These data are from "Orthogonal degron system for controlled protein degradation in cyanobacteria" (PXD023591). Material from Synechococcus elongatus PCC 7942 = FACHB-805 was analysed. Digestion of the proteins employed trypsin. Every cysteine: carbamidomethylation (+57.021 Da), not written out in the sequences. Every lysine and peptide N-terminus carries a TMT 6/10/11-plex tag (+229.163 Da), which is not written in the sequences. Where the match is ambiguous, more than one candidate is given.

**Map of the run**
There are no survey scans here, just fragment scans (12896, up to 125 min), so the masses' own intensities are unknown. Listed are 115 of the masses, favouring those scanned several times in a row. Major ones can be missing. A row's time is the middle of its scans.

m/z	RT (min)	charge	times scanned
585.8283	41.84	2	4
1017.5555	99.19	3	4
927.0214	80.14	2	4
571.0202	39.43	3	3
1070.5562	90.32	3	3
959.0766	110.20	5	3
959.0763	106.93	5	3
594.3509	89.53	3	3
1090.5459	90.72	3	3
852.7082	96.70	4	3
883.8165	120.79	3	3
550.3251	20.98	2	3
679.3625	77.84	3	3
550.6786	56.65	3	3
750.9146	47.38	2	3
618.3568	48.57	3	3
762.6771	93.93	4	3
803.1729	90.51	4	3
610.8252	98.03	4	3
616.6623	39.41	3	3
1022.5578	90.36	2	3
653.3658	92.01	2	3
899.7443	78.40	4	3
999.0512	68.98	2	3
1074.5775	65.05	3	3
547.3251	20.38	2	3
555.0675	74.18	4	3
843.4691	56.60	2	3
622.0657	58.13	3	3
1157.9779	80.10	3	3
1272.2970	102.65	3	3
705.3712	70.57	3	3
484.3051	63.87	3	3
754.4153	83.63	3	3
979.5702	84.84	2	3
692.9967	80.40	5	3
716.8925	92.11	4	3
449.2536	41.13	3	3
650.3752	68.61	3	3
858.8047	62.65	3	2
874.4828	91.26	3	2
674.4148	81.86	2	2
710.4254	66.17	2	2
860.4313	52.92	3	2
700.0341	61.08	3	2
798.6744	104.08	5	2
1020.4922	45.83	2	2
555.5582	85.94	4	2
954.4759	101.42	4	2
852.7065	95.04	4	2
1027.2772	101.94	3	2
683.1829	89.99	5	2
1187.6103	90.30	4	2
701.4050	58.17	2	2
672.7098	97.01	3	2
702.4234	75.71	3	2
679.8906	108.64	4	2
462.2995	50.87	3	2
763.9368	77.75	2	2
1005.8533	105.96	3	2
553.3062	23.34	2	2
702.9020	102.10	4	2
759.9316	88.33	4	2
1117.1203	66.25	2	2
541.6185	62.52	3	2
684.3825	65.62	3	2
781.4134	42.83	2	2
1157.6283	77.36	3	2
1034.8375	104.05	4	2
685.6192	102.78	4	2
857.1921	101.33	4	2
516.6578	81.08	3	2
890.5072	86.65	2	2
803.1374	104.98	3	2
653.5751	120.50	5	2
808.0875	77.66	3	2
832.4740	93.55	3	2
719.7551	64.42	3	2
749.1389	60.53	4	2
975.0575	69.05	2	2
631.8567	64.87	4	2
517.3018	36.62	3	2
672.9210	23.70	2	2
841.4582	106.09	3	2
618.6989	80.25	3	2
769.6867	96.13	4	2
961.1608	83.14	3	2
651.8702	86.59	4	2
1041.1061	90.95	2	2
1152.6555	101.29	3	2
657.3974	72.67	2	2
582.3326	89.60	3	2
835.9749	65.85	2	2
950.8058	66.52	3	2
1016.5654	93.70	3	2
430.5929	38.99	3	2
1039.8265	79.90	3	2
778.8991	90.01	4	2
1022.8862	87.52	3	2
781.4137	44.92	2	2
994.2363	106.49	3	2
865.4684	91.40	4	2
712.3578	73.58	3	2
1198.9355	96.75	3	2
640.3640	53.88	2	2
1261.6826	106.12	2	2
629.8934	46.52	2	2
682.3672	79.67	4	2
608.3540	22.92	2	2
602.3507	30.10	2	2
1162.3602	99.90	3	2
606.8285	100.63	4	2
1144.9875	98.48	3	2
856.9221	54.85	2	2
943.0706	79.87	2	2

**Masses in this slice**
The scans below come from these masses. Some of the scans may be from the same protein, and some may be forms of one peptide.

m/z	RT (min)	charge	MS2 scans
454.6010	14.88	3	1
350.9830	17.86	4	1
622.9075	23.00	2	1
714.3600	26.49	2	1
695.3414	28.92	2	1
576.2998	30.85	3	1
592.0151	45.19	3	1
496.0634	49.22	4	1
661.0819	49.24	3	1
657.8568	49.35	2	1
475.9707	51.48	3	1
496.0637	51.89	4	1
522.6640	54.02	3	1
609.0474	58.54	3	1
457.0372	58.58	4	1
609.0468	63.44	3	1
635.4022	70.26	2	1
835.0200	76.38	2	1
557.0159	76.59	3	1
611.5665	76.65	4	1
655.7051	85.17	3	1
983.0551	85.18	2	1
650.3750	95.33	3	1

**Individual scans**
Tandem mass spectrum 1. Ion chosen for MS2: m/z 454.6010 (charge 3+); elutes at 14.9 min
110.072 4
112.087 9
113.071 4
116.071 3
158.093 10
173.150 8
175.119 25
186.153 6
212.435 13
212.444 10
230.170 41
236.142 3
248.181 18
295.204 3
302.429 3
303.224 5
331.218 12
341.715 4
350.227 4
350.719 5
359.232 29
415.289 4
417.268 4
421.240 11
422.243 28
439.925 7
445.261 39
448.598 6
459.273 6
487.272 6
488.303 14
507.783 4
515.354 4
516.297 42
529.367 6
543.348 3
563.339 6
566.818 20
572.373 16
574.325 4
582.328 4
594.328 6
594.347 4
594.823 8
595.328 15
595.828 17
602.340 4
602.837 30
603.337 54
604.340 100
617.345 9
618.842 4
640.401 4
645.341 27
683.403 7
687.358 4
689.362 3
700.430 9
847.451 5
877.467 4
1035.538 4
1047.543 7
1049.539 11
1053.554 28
Peaks accounted for: 112.087 -> R-NH3 immonium, 158.093 -> y1-NH3, 175.119 -> y1, 230.170 -> tag ion, 295.204 -> y3++, 303.224 -> a1, 331.218 -> b1, 350.719 -> y4-NH3++, 359.232 -> y4++, 417.268 -> a2, 445.261 -> b2, 448.598 -> p-H2O+++, 459.273 -> y6++, 488.303 -> a3, 507.783 -> y7-NH3++, 515.354 -> y2-NH3, 516.297 -> b3, 543.348 -> int(QGK), 572.373 -> y3-NH3, 594.347 -> b7++, 617.345 -> a4, 645.341 -> b4, 700.430 -> y4-NH3
Candidate: TNAEQGKR, 99%
From: Small ribosomal subunit protein uS2 (rpsB, Q31K59)

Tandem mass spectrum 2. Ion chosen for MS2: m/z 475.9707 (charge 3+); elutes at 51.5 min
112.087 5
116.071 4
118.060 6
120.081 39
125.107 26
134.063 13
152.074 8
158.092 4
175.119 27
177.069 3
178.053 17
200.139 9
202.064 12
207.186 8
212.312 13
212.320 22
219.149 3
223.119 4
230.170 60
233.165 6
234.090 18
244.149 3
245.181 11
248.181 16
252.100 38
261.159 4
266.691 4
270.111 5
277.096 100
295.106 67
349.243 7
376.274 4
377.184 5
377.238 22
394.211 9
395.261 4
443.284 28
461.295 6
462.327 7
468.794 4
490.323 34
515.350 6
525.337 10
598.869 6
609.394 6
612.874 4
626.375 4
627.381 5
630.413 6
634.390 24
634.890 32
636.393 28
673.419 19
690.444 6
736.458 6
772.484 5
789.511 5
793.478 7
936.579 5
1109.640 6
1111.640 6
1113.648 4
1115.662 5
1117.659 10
Peaks accounted for: 112.087 -> R-NH3 immonium, 120.081 -> F immonium, 158.092 -> y1-NH3, 175.119 -> y1, 230.170 -> tag ion, 266.691 -> y2++, 349.243 -> a1, 377.238 -> b1, 395.261 -> y5++, 462.327 -> a2, 468.794 -> y6++, 490.323 -> b2, 515.350 -> y2-NH3, 525.337 -> y7++, 609.394 -> a3, 673.419 -> y4-NH3, 690.444 -> y4, 736.458 -> b4, 772.484 -> y5-NH3, 789.511 -> y5, 793.478 -> b5, 936.579 -> y6
Candidate: FLFVGTKR, 99%
From: Small ribosomal subunit protein uS2 (rpsB, Q31K59)

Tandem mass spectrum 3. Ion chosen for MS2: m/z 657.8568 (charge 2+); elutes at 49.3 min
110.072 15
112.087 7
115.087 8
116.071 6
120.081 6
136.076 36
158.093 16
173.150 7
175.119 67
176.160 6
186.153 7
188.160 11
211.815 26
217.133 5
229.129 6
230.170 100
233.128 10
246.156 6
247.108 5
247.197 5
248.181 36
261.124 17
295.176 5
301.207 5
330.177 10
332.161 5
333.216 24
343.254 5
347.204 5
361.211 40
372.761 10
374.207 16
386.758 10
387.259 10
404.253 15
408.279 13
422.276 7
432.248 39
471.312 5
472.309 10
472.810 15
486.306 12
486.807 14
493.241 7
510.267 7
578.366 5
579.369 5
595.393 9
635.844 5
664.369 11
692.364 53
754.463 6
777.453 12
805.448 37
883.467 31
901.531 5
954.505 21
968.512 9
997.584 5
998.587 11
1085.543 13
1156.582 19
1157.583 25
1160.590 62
Peaks accounted for: 112.087 -> R-NH3 immonium, 136.076 -> Y immonium, 158.093 -> y1-NH3, 175.119 -> y1, 229.129 -> y2-NH3, 230.170 -> tag ion, 233.128 -> int(PY-CO), 246.156 -> y2, 261.124 -> int(PY), 330.177 -> y3-NH3, 332.161 -> int(APY), 333.216 -> a1, 347.204 -> y3, 361.211 -> b1, 374.207 -> int(PYI), 404.253 -> a2, 432.248 -> b2, 493.241 -> y4-NH3, 510.267 -> y4, 664.369 -> a4, 692.364 -> b4, 777.453 -> a5, 805.448 -> b5, 883.467 -> y7, 954.505 -> y8, 968.512 -> b6
Candidate: MAPYIYTAR, 99%
From: Small ribosomal subunit protein uS2 (rpsB, Q31K59)

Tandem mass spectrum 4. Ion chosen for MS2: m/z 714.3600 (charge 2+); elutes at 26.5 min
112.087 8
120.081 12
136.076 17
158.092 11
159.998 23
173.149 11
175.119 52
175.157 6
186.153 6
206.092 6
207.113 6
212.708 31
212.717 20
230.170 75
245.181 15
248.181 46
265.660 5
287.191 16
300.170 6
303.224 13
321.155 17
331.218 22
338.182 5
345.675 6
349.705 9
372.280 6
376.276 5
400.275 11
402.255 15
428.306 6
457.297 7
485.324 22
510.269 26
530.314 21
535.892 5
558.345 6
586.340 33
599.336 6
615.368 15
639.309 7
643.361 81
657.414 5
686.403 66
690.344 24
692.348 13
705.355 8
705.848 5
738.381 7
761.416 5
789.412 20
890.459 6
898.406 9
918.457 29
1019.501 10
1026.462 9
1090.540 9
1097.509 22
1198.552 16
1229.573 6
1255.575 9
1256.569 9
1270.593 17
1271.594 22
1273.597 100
Peaks accounted for: 112.087 -> R-NH3 immonium, 136.076 -> Y immonium, 158.092 -> y1-NH3, 175.119 -> y1, 230.170 -> tag ion, 303.224 -> a1, 321.155 -> y2-NH3, 331.218 -> b1, 338.182 -> y2, 402.255 -> b2, 510.269 -> y4, 530.314 -> b3, 639.309 -> y5, 690.344 -> b4, 705.355 -> p-H2O++, 705.848 -> p-NH3++, 738.381 -> y6, 761.416 -> a5, 789.412 -> b5, 890.459 -> a6, 898.406 -> y7, 918.457 -> b6, 1019.501 -> b7, 1026.462 -> y8, 1090.540 -> b8, 1097.509 -> y9
Candidate: TAQCVETAYR, 99%
From: Small ribosomal subunit protein uS2 (rpsB, Q31K59)

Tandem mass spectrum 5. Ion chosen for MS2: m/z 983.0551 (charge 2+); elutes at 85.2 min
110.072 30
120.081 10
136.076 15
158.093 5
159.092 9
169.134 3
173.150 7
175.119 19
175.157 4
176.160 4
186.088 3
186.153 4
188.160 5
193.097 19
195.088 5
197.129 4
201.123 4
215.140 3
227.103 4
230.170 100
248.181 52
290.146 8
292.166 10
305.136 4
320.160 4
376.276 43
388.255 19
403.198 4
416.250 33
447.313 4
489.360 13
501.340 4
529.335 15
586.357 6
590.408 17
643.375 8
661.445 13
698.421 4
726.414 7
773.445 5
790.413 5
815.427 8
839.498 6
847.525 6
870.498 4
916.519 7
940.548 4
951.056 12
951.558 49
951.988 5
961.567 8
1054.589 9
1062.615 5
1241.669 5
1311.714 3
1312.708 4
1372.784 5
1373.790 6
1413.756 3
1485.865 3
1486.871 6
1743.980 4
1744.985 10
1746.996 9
Peaks accounted for: 159.092 -> W immonium, 230.170 -> tag ion, 376.276 -> y1, 388.255 -> a1, 416.250 -> b1, 489.360 -> y2, 501.340 -> a2, 529.335 -> b2, 586.357 -> b3, 590.408 -> y3, 643.375 -> b4, 661.445 -> y4, 726.414 -> b5-CH4SO, 790.413 -> b5, 839.498 -> b6-CH4SO, 847.525 -> y5, 940.548 -> b7-CH4SO, 951.056 -> p-CH4SO++, 961.567 -> y6, 1054.589 -> b8-CH4SO, 1062.615 -> y7, 1311.714 -> b10-CH4SO, 1312.708 -> b10-CH4SO isotope, 1372.784 -> y11-CH4SO, 1373.790 -> y11-CH4SO isotope, 1485.865 -> y12-CH4SO
Candidate: WLGGM(+15.99)LTNWATIK, 99%
From: Small ribosomal subunit protein uS2 (rpsB, Q31K59)

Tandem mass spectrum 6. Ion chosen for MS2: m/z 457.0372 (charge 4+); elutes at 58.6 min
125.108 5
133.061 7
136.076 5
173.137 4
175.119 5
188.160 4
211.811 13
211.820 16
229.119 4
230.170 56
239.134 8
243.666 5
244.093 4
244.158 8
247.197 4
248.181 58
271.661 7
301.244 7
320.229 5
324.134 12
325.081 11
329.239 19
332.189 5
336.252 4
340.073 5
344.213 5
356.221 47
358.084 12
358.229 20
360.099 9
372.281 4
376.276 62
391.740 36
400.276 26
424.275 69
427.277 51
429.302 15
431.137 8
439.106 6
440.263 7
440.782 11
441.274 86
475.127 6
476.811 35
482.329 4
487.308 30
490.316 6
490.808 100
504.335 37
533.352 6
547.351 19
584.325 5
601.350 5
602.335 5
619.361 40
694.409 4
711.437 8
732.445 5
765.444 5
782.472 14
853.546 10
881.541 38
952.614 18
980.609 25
Peaks accounted for: 229.119 -> int(ID), 230.170 -> tag ion, 244.093 -> int(DQ), 244.158 -> y2-NH3++, 356.221 -> b4++, 376.276 -> y1, 391.740 -> b5++, 441.274 -> b6++, 482.329 -> b2-NH3, 487.308 -> y2-NH3, 490.808 -> b7++, 504.335 -> y2, 547.351 -> b8++, 601.350 -> y3-H2O, 602.335 -> y3-NH3, 619.361 -> y3, 694.409 -> b4-NH3, 711.437 -> b4, 732.445 -> y4, 765.444 -> b5-NH3, 782.472 -> b5, 853.546 -> a6, 881.541 -> b6, 952.614 -> a7, 980.609 -> b7
Candidate: RLPDAVVIIDQK, 99%
From: Small ribosomal subunit protein uS2 (rpsB, Q31K59)

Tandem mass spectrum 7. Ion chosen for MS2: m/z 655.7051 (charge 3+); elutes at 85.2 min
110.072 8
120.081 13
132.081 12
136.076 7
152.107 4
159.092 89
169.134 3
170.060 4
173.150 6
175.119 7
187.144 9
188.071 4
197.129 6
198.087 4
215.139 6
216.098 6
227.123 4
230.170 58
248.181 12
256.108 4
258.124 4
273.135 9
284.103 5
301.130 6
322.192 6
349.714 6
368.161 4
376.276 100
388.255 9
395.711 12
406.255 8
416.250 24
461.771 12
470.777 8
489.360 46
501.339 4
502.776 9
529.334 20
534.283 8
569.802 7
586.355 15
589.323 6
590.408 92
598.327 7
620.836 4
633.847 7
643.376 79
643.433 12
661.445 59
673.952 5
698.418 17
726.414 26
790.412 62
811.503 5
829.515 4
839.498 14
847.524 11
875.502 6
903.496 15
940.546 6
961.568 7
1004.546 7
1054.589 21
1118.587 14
The same neutral mass as scan 5, in a different charge state and at about the same time. The peaks in common include scan 5's b4, b5, y1, y2, y3, y4, y5 and y6.
Peaks accounted for: 159.092 -> W immonium, 187.144 -> int(LT-CO), 197.129 -> int(LT-H2O), 198.087 -> int(TN-H2O), 215.139 -> int(LT), 216.098 -> int(TN), 230.170 -> tag ion, 258.124 -> int(WA), 273.135 -> int(NW-CO), 301.130 -> int(NW), 376.276 -> y1, 388.255 -> a1, 416.250 -> b1, 489.360 -> y2, 501.339 -> a2, 529.334 -> b2, 586.355 -> b3, 590.408 -> y3, 643.376 -> b4, 643.433 -> y4-H2O, 661.445 -> y4, 726.414 -> b5-CH4SO, 790.412 -> b5, 829.515 -> y5-H2O, 839.498 -> b6-CH4SO, 847.524 -> y5, 875.502 -> a6, 903.496 -> b6, 940.546 -> b7-CH4SO, 961.568 -> y6, 1004.546 -> b7, 1054.589 -> b8-CH4SO, 1118.587 -> b8
Candidate: WLGGM(+15.99)LTNWATIK, 99%
From: Small ribosomal subunit protein uS2 (rpsB, Q31K59)

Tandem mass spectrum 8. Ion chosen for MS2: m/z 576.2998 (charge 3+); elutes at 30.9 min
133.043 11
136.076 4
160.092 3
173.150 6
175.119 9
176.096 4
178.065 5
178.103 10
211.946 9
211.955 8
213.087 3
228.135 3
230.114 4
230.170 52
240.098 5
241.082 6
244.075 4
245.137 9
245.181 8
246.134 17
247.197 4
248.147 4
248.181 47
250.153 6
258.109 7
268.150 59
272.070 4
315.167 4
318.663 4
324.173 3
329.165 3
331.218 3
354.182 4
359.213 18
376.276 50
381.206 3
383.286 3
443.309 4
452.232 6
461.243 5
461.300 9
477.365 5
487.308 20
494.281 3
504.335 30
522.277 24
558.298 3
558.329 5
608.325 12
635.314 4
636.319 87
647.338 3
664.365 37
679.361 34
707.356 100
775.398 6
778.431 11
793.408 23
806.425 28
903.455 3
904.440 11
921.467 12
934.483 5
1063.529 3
Peaks accounted for: 133.043 -> C(cam) immonium, 136.076 -> Y immonium, 228.135 -> int(VQ), 230.114 -> int(QE-CO), 230.170 -> tag ion, 240.098 -> int(QE-H2O), 258.109 -> int(QE), 324.173 -> y3-NH3++, 331.218 -> a1, 359.213 -> b1, 376.276 -> y1, 452.232 -> y5-H2O++, 487.308 -> y2-NH3, 494.281 -> a2, 504.335 -> y2, 522.277 -> b2, 608.325 -> a3, 636.319 -> b3, 647.338 -> y3-NH3, 664.365 -> y3, 679.361 -> a4, 707.356 -> b4, 775.398 -> y4-H2O, 778.431 -> a5, 793.408 -> y4, 806.425 -> b5, 903.455 -> y5-H2O, 904.440 -> y5-NH3, 921.467 -> y5, 934.483 -> b6, 1063.529 -> b7
Candidate: EYNAVQECQK, 99%
From: Small ribosomal subunit protein uS2 (rpsB, Q31K59)

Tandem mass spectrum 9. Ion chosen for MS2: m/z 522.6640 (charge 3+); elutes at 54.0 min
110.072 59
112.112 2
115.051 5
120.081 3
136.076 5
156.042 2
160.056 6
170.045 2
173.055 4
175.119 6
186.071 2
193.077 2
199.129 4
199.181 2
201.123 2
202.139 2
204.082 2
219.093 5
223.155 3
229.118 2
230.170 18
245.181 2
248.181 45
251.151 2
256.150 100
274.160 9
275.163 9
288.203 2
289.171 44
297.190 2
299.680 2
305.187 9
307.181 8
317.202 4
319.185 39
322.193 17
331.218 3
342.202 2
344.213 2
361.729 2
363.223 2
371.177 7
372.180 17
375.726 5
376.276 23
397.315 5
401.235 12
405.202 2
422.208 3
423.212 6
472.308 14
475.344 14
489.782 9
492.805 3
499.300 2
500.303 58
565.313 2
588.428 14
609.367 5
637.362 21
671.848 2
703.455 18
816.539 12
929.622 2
Peaks accounted for: 110.072 -> H immonium, 201.123 -> int(ID-CO), 223.155 -> int(HI-CO), 229.118 -> int(ID), 230.170 -> tag ion, 251.151 -> int(HI), 319.185 -> b4++, 342.202 -> int(IID), 344.213 -> b1, 375.726 -> b5++, 376.276 -> y1, 401.235 -> b2, 472.308 -> a3, 475.344 -> y2, 489.782 -> b7++, 500.303 -> b3, 588.428 -> y3, 609.367 -> a4, 637.362 -> b4, 703.455 -> y4, 816.539 -> y5, 929.622 -> y6
Candidate: NGVHIIDLVK, 99%
From: Small ribosomal subunit protein uS2 (rpsB, Q31K59)

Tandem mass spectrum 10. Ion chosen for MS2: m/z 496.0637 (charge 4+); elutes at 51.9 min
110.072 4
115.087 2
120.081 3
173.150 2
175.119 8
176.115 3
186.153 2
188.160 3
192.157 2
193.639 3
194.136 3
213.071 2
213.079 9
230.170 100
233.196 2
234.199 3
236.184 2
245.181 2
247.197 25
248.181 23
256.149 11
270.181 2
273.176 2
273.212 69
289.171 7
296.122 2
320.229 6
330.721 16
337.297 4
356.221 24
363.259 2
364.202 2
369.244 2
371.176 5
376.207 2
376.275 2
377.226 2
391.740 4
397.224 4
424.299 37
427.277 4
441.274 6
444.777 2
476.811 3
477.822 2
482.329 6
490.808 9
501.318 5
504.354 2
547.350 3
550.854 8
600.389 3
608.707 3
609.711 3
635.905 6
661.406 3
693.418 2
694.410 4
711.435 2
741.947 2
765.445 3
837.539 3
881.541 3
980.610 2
Against scan 6, this peptide measures about 156.11 Da heavier. The peaks in common include that scan's b4, b4++, b5++, b6, b6++, b7, b7++ and b8++.
Peaks accounted for: 175.119 -> y1, 193.639 -> b1++, 230.170 -> tag ion, 270.181 -> int(AVV), 330.721 -> y3++, 356.221 -> b4++, 391.740 -> b5++, 441.274 -> b6++, 444.777 -> y5++, 482.329 -> b2-NH3, 490.808 -> b7++, 501.318 -> y6++, 547.350 -> b8++, 550.854 -> y7++, 600.389 -> y8++, 635.905 -> y9++, 661.406 -> b10++, 693.418 -> y10++, 694.410 -> b4-NH3, 711.435 -> b4, 741.947 -> y11++, 765.445 -> b5-NH3, 881.541 -> b6, 980.610 -> b7
Candidate: RLPDAVVIIDQKR, 99%
From: Small ribosomal subunit protein uS2 (rpsB, Q31K59)

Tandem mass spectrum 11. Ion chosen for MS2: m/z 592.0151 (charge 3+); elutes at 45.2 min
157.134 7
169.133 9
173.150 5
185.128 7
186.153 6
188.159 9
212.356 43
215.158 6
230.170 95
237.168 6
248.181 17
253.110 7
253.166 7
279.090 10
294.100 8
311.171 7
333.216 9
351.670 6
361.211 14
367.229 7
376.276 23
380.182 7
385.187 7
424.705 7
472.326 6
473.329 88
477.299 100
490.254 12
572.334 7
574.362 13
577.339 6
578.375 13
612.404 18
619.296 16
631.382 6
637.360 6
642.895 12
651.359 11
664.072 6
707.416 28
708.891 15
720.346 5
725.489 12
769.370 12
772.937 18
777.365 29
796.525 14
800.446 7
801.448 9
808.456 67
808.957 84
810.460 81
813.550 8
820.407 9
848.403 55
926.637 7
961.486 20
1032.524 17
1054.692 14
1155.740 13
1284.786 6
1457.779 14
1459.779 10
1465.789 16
Peaks accounted for: 230.170 -> tag ion, 237.168 -> y2++, 333.216 -> a1, 361.211 -> b1, 376.276 -> y1, 473.329 -> y2, 490.254 -> b2, 578.375 -> y9++, 612.404 -> y3-NH3, 619.296 -> b3, 642.895 -> y10++, 651.359 -> b10++, 707.416 -> y11++, 720.346 -> b4, 725.489 -> y4-NH3, 777.365 -> b5, 796.525 -> y5-NH3, 813.550 -> y5, 820.407 -> a6, 848.403 -> b6, 926.637 -> y6, 961.486 -> b7, 1032.524 -> b8, 1054.692 -> y8, 1155.740 -> y9, 1284.786 -> y10
Candidate: MEETGALALRPK, 99%
From: Small ribosomal subunit protein uS2 (rpsB, Q31K59)

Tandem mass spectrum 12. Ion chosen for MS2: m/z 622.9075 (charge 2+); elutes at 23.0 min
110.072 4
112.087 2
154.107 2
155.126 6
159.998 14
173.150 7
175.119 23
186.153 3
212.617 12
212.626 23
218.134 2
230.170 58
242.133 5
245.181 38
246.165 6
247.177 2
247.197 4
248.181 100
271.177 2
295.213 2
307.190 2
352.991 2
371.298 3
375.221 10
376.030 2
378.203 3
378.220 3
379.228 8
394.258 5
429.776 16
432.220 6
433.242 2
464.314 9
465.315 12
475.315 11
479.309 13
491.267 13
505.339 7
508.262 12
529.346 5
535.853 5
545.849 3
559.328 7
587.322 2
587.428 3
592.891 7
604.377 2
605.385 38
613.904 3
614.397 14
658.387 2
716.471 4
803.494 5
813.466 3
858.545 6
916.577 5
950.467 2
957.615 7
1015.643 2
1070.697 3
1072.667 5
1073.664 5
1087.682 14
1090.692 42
Peaks accounted for: 112.087 -> R-NH3 immonium, 175.119 -> y1, 230.170 -> tag ion, 271.177 -> y2-NH3, 429.776 -> b4++, 479.309 -> b5++, 529.346 -> y5, 535.853 -> b6++, 587.428 -> b1, 613.904 -> p-H2O++, 614.397 -> p-NH3++, 658.387 -> y6, 716.471 -> b2, 858.545 -> b4, 957.615 -> b5, 1070.697 -> b6
Candidate: KEAAVLR, 99%
From: Small ribosomal subunit protein uS2 (rpsB, Q31K59)

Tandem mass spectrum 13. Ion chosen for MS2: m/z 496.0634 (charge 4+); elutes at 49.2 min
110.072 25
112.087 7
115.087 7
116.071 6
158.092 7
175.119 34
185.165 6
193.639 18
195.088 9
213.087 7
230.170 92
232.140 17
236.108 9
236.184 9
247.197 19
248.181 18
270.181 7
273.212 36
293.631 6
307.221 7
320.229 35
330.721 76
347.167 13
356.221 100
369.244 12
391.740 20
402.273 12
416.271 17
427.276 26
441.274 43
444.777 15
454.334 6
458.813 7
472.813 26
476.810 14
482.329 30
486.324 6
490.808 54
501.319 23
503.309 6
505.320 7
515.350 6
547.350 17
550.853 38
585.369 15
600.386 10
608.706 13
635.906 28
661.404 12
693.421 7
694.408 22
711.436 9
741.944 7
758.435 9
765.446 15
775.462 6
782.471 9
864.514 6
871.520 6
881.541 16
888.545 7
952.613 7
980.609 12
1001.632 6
Same precursor as scan 10, but 3 min earlier. The peaks in common include scan 10's y3++, y5++, y6++, y7++, y8++, y9++, y10++ and y11++.
Peaks accounted for: 112.087 -> R-NH3 immonium, 158.092 -> y1-NH3, 175.119 -> y1, 193.639 -> b1++, 213.087 -> int(PD), 230.170 -> tag ion, 270.181 -> int(AVV), 330.721 -> y3++, 356.221 -> b4++, 391.740 -> b5++, 441.274 -> b6++, 444.777 -> y5++, 482.329 -> b2-NH3, 486.324 -> int(QK), 490.808 -> b7++, 501.319 -> y6++, 515.350 -> y2-NH3, 547.350 -> b8++, 550.853 -> y7++, 600.386 -> y8++, 635.906 -> y9++, 661.404 -> b10++, 693.421 -> y10++, 694.408 -> b4-NH3, 711.436 -> b4, 741.944 -> y11++, 758.435 -> y4-NH3, 765.446 -> b5-NH3, 775.462 -> y4, 782.471 -> b5, 864.514 -> b6-NH3, 871.520 -> y5-NH3, 881.541 -> b6, 888.545 -> y5, 952.613 -> a7, 980.609 -> b7, 1001.632 -> y6
Candidate: RLPDAVVIIDQKR, 99%
From: Small ribosomal subunit protein uS2 (rpsB, Q31K59)

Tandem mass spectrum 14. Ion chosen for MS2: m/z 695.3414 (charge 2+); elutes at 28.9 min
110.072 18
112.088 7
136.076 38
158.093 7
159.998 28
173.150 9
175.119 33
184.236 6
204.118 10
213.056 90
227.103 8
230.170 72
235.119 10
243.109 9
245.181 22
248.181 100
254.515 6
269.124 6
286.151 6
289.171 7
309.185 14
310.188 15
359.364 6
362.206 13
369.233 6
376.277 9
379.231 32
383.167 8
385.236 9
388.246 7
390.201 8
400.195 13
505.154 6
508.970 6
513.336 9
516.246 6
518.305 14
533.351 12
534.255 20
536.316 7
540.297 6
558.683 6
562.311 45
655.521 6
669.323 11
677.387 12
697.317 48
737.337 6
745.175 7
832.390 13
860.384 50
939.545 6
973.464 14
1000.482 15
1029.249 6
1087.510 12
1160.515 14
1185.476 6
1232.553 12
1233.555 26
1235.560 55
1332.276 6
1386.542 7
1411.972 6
Peaks accounted for: 112.088 -> R-NH3 immonium, 136.076 -> Y immonium, 158.093 -> y1-NH3, 175.119 -> y1, 230.170 -> tag ion, 286.151 -> y2-NH3, 362.206 -> a1, 390.201 -> b1, 400.195 -> y3-NH3, 516.246 -> b3-H2O, 534.255 -> b3, 669.323 -> a4, 697.317 -> b4, 832.390 -> a5, 860.384 -> b5, 973.464 -> b6, 1000.482 -> y8, 1087.510 -> b7
Candidate: CGSYYINQR, 99%
From: Small ribosomal subunit protein uS2 (rpsB, Q31K59)

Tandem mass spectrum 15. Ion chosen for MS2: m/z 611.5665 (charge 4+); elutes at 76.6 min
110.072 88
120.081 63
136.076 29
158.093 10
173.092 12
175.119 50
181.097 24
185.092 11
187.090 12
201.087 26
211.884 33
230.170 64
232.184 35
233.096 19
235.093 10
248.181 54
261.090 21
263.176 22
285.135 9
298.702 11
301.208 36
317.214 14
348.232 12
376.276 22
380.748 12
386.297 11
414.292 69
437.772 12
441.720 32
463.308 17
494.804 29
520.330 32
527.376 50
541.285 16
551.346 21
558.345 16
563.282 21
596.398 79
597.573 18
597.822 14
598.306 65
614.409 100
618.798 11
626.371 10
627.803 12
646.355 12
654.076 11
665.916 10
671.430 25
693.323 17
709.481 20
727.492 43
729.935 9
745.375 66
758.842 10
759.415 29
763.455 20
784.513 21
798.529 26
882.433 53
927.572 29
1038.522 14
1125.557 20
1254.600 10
Peaks accounted for: 110.072 -> H immonium, 120.081 -> F immonium, 158.093 -> y1-NH3, 173.092 -> int(AE-CO), 175.119 -> y1, 181.097 -> y4+++, 201.087 -> int(AE), 230.170 -> tag ion, 233.096 -> int(EM-CO), 261.090 -> int(EM), 285.135 -> int(HF), 301.208 -> b1, 386.297 -> a2, 414.292 -> b2, 441.720 -> y7++, 527.376 -> b3, 541.285 -> y4, 563.282 -> y10++, 596.398 -> b4-H2O, 598.306 -> y5, 614.409 -> b4, 618.798 -> y11-H2O++, 627.803 -> y11++, 693.323 -> y12++, 709.481 -> b5-H2O, 727.492 -> b5, 745.375 -> y6, 758.842 -> y13++, 798.529 -> b6, 882.433 -> y7, 927.572 -> b7, 1038.522 -> y9, 1125.557 -> y10, 1254.600 -> y11
Candidate: AIISLAEMMESGVHFGHQTR, 99%
From: Small ribosomal subunit protein uS2 (rpsB, Q31K59)

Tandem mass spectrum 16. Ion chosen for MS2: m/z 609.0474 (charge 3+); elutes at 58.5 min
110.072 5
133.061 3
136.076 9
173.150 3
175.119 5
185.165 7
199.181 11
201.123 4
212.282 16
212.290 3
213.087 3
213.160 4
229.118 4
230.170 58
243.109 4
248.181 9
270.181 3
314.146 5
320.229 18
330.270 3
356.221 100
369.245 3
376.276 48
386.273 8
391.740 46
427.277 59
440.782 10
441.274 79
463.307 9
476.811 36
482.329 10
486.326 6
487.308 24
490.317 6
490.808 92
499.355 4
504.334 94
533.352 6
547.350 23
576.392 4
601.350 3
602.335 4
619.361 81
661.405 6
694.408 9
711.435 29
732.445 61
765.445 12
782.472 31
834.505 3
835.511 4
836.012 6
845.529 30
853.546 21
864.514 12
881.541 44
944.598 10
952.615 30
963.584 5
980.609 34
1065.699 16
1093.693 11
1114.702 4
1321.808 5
Same neutral mass as scan 6, in a different charge state and at about the same time. Shared peaks include that scan's b6++, b7, b7++, b8++, y1, y2, y3 and y4.
Peaks accounted for: 185.165 -> int(VI-CO), 201.123 -> int(ID-CO), 213.087 -> int(PD), 213.160 -> int(VI), 229.118 -> int(ID), 230.170 -> tag ion, 270.181 -> int(AVV), 356.221 -> b4++, 376.276 -> y1, 386.273 -> b1, 391.740 -> b5++, 441.274 -> b6++, 482.329 -> b2-NH3, 486.326 -> y2-H2O, 487.308 -> y2-NH3, 490.808 -> b7++, 499.355 -> b2, 504.334 -> y2, 547.350 -> b8++, 601.350 -> y3-H2O, 602.335 -> y3-NH3, 619.361 -> y3, 661.405 -> b10++, 694.408 -> b4-NH3, 711.435 -> b4, 732.445 -> y4, 765.445 -> b5-NH3, 782.472 -> b5, 845.529 -> y5, 853.546 -> a6, 864.514 -> b6-NH3, 881.541 -> b6, 944.598 -> y6, 952.615 -> a7, 963.584 -> b7-NH3, 980.609 -> b7, 1065.699 -> a8, 1093.693 -> b8, 1114.702 -> y8, 1321.808 -> b10
Candidate: RLPDAVVIIDQK, 99%
From: Small ribosomal subunit protein uS2 (rpsB, Q31K59)

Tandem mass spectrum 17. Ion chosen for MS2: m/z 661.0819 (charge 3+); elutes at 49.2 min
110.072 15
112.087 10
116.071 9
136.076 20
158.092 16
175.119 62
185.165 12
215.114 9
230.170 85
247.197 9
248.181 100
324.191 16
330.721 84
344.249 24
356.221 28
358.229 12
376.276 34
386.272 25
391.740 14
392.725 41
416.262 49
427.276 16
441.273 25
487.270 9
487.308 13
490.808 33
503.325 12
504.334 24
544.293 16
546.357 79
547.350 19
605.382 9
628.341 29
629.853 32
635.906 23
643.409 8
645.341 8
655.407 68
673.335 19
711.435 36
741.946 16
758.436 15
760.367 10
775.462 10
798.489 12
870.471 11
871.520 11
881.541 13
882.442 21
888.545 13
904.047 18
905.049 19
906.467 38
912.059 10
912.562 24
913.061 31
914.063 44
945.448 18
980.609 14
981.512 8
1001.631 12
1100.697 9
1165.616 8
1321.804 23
The same neutral mass as scan 13, at another charge and at about the same time. The peaks in common include scan 13's b8++, y1, y3++, y4, y5, y6, y9++ and y11++.
Peaks accounted for: 112.087 -> R-NH3 immonium, 158.092 -> y1-NH3, 175.119 -> y1, 230.170 -> tag ion, 330.721 -> y3++, 356.221 -> b4++, 386.272 -> b1, 391.740 -> b5++, 441.273 -> b6++, 490.808 -> b7++, 547.350 -> b8++, 635.906 -> y9++, 643.409 -> y3-NH3, 655.407 -> p-NH3+++, 711.435 -> b4, 741.946 -> y11++, 758.436 -> y4-NH3, 775.462 -> y4, 798.489 -> y12++, 871.520 -> y5-NH3, 881.541 -> b6, 888.545 -> y5, 980.609 -> b7, 1001.631 -> y6, 1100.697 -> y7, 1321.804 -> b10
Candidate: RLPDAVVIIDQKR, 99%
From: Small ribosomal subunit protein uS2 (rpsB, Q31K59)

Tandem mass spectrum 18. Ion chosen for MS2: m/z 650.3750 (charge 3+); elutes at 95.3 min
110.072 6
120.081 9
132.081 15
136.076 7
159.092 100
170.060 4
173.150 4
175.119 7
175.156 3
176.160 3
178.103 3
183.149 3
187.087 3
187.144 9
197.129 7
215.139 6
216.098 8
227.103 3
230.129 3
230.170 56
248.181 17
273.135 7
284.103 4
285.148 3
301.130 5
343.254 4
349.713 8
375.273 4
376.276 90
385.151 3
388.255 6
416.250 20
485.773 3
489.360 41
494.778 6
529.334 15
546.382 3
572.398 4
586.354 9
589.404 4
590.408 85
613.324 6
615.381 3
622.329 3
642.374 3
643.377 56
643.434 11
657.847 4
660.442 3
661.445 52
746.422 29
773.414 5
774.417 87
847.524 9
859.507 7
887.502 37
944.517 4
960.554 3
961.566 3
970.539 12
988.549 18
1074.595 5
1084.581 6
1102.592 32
Relative to scan 7, this peptide measures about 15.99 Da lighter. The peaks in common include scan 7's b3, b4, y1, y2, y3, y4, y5 and y6. Shifted by that mass: that scan's b5 to 774.417, b6 to 887.502, b7 to 988.549, b8 to 1102.592.
Peaks accounted for: 159.092 -> W immonium, 187.144 -> int(LT-CO), 197.129 -> int(LT-H2O), 215.139 -> int(LT), 216.098 -> int(TN), 230.170 -> tag ion, 273.135 -> int(NW-CO), 301.130 -> int(NW), 376.276 -> y1, 388.255 -> a1, 416.250 -> b1, 489.360 -> y2, 529.334 -> b2, 572.398 -> y3-H2O, 586.354 -> b3, 590.408 -> y3, 615.381 -> a4, 643.377 -> b4, 643.434 -> y4-H2O, 661.445 -> y4, 746.422 -> a5, 774.417 -> b5, 847.524 -> y5, 859.507 -> a6, 887.502 -> b6, 960.554 -> a7, 961.566 -> y6, 970.539 -> b7-H2O, 988.549 -> b7, 1074.595 -> a8, 1084.581 -> b8-H2O, 1102.592 -> b8
Candidate: WLGGMLTNWATIK, 99%
From: Small ribosomal subunit protein uS2 (rpsB, Q31K59)

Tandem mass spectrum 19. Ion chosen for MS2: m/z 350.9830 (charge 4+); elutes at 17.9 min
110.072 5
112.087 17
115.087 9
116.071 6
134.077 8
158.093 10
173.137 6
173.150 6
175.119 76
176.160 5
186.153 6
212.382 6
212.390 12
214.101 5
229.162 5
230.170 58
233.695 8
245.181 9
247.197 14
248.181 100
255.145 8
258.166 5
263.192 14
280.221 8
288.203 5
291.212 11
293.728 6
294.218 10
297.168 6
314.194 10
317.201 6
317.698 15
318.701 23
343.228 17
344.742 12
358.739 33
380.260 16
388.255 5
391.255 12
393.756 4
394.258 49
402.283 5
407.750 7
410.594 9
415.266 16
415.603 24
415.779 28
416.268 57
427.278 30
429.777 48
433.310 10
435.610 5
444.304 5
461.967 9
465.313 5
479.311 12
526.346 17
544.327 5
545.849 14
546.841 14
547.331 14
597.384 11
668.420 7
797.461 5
Relative to scan 12, this peptide measures about 156.10 Da heavier. Shared peaks include that scan's b4++, b5++ and y1.
Peaks accounted for: 112.087 -> R-NH3 immonium, 158.093 -> y1-NH3, 175.119 -> y1, 230.170 -> tag ion, 294.218 -> b1++, 314.194 -> y2-NH3, 343.228 -> y6++, 358.739 -> b2++, 394.258 -> b3++, 407.750 -> y7++, 427.278 -> y3-NH3, 429.777 -> b4++, 444.304 -> y3, 479.311 -> b5++, 526.346 -> y4-NH3, 597.384 -> y5-NH3, 668.420 -> y6-NH3, 797.461 -> y7-NH3
Candidate: KEAAVLRR, 99%
From: Small ribosomal subunit protein uS2 (rpsB, Q31K59)

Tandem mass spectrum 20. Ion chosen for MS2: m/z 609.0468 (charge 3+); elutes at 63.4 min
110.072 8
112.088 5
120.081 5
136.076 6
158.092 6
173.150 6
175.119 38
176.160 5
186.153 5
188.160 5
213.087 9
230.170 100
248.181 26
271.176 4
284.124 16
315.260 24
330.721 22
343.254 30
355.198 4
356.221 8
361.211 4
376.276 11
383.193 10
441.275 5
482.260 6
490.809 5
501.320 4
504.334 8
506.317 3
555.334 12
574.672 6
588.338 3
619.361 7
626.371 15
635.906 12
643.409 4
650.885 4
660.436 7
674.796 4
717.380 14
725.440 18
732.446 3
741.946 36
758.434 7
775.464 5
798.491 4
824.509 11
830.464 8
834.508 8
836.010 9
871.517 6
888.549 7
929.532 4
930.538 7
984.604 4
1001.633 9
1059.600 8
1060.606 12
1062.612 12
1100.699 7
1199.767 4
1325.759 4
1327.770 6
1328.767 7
Compared with scan 17, the neutral mass is about 156.11 Da lighter. Recurring here: scan 17's y1, y3++, y4, y5, y6, y7, y9++ and y11++. Shifted by that mass: scan 17's b4 to 555.334 (b3 here), b6 to 725.440 (b5 here), b7 to 824.509 (b6 here).
Peaks accounted for: 112.088 -> R-NH3 immonium, 158.092 -> y1-NH3, 175.119 -> y1, 213.087 -> int(PD), 230.170 -> tag ion, 284.124 -> int(PDA), 315.260 -> a1, 330.721 -> y3++, 343.254 -> b1, 383.193 -> int(PDAV), 441.275 -> int(VIID), 482.260 -> int(PDAVV), 501.320 -> y6++, 555.334 -> b3, 626.371 -> b4, 635.906 -> y9++, 643.409 -> y3-NH3, 660.436 -> y3, 725.440 -> b5, 741.946 -> y11++, 758.434 -> y4-NH3, 775.464 -> y4, 824.509 -> b6, 871.517 -> y5-NH3, 888.549 -> y5, 984.604 -> y6-NH3, 1001.633 -> y6, 1100.699 -> y7, 1199.767 -> y8
Candidate: LPDAVVIIDQKR, 99%
From: Small ribosomal subunit protein uS2 (rpsB, Q31K59)
Another precursor seems to contribute: MQVEIVLR (2+), giving 588.338 -> b3, 717.380 -> b4, 830.464 -> b5, 929.532 -> b6

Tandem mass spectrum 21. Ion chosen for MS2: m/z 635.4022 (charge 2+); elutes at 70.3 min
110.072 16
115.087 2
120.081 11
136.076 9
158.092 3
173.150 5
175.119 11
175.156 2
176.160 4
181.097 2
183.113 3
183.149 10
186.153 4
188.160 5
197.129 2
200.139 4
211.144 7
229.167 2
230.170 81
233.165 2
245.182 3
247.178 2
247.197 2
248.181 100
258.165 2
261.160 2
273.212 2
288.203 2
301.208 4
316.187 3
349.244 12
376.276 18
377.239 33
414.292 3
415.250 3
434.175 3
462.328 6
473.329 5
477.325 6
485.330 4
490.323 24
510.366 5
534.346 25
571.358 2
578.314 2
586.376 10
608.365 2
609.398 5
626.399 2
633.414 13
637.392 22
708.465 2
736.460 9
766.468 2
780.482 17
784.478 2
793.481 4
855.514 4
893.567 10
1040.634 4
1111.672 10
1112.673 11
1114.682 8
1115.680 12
Relative to scan 2, the neutral mass is about 156.10 Da lighter. Shared peaks include scan 2's b1, b2, b4 and b5. Shifted by that mass: that scan's y4 to 534.346 (y3 here), y5 to 633.414 (y4 here), y6 to 780.482 (y5 here).
Peaks accounted for: 120.081 -> F immonium, 230.170 -> tag ion, 349.244 -> a1, 376.276 -> y1, 377.239 -> b1, 462.328 -> a2, 477.325 -> y2, 490.323 -> b2, 534.346 -> y3, 609.398 -> a3, 626.399 -> p-H2O++, 633.414 -> y4, 637.392 -> b3, 708.465 -> a4, 736.460 -> b4, 780.482 -> y5, 793.481 -> b5, 893.567 -> y6
Candidate: FLFVGTK, 99%
From: Small ribosomal subunit protein uS2 (rpsB, Q31K59)

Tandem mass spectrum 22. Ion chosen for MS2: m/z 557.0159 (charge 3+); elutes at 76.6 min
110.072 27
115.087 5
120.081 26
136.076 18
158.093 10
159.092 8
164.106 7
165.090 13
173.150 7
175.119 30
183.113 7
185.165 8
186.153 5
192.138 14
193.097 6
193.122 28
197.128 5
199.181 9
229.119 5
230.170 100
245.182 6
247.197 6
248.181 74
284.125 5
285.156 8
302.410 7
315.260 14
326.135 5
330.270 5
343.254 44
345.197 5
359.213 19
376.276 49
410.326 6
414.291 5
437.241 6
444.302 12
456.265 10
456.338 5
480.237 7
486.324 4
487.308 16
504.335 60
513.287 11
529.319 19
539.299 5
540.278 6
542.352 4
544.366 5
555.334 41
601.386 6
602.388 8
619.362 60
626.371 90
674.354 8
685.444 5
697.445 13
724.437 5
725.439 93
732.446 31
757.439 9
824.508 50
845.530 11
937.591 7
Relative to scan 20, this peptide measures about 156.09 Da lighter. Shared peaks include that scan's b1, b3, b4, b5 and b6. Shifted by that mass: that scan's y3 to 504.335 (y2 here), y4 to 619.362 (y3 here), y5 to 732.446 (y4 here), y6 to 845.530 (y5 here).
Peaks accounted for: 229.119 -> int(ID), 230.170 -> tag ion, 284.125 -> int(PDA), 315.260 -> a1, 343.254 -> b1, 376.276 -> y1, 486.324 -> y2-H2O, 487.308 -> y2-NH3, 504.335 -> y2, 555.334 -> b3, 619.362 -> y3, 626.371 -> b4, 697.445 -> a5, 725.439 -> b5, 732.446 -> y4, 824.508 -> b6, 845.530 -> y5, 937.591 -> b7
Candidate: LPDAVVIIDQK, 99%
From: Small ribosomal subunit protein uS2 (rpsB, Q31K59)

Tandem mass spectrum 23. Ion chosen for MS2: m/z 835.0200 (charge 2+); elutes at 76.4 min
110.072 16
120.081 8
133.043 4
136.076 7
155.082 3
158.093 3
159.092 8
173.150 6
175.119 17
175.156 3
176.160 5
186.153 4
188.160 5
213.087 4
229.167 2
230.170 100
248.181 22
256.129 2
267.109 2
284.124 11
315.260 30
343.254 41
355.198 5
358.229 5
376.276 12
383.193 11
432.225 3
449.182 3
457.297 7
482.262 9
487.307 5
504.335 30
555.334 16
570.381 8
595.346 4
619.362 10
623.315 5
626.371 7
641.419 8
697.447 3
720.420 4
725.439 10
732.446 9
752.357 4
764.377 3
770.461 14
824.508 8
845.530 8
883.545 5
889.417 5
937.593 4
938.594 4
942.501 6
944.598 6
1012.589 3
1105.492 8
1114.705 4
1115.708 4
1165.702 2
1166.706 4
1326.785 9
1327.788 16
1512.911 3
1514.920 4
Same neutral mass as scan 22, at another charge and at about the same time. The peaks in common include scan 22's b5, b6, b7, y1, y2, y3, y4 and y5.
Peaks accounted for: 230.170 -> tag ion, 284.124 -> int(PDA), 315.260 -> a1, 343.254 -> b1, 376.276 -> y1, 383.193 -> int(PDAV), 482.262 -> int(PDAVV), 487.307 -> y2-NH3, 504.335 -> y2, 555.334 -> b3, 595.346 -> int(PDAVVI), 619.362 -> y3, 626.371 -> b4, 697.447 -> a5, 725.439 -> b5, 732.446 -> y4, 824.508 -> b6, 845.530 -> y5, 937.593 -> b7, 938.594 -> b7 isotope, 944.598 -> y6, 1114.705 -> y8, 1115.708 -> y8 isotope, 1165.702 -> b9, 1326.785 -> y10
Candidate: LPDAVVIIDQK, 99%
From: Small ribosomal subunit protein uS2 (rpsB, Q31K59)

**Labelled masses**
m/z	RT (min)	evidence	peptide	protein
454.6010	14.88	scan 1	TNAEQGKR	rpsB
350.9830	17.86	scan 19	KEAAVLRR	rpsB
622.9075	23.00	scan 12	KEAAVLR	rpsB
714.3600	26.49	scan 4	TAQCVETAYR	rpsB
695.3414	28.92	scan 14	CGSYYINQR	rpsB
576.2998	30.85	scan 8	EYNAVQECQK	rpsB
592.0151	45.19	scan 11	MEETGALALRPK	rpsB
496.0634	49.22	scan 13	RLPDAVVIIDQKR	rpsB
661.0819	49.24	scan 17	RLPDAVVIIDQKR	rpsB
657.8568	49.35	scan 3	MAPYIYTAR	rpsB
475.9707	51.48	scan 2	FLFVGTKR	rpsB
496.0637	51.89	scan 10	RLPDAVVIIDQKR	rpsB
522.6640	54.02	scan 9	NGVHIIDLVK	rpsB
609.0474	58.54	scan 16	RLPDAVVIIDQK	rpsB
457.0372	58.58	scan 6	RLPDAVVIIDQK	rpsB
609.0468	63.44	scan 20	LPDAVVIIDQKR	rpsB
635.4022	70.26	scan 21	FLFVGTK	rpsB
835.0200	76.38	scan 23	LPDAVVIIDQK	rpsB
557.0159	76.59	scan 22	LPDAVVIIDQK	rpsB
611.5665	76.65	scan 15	AIISLAEMMESGVHFGHQTR	rpsB
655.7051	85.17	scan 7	WLGGM(+15.99)LTNWATIK	rpsB
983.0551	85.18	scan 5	WLGGM(+15.99)LTNWATIK	rpsB
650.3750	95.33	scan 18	WLGGMLTNWATIK	rpsB

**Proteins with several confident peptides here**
- Scans 1, 2, 3, 4, 5, 6, 7, 8, 9, 10, 11, 12, 13, 14, 15, 16, 17, 18, 19, 20, 21, 22 and 23: 17 peptides of Small ribosomal subunit protein uS2 (rpsB, Q31K59). These scans cover residues 2-21, 27-55, 59-74, 87-108, 120-139 and 156-178 of its 251 residues.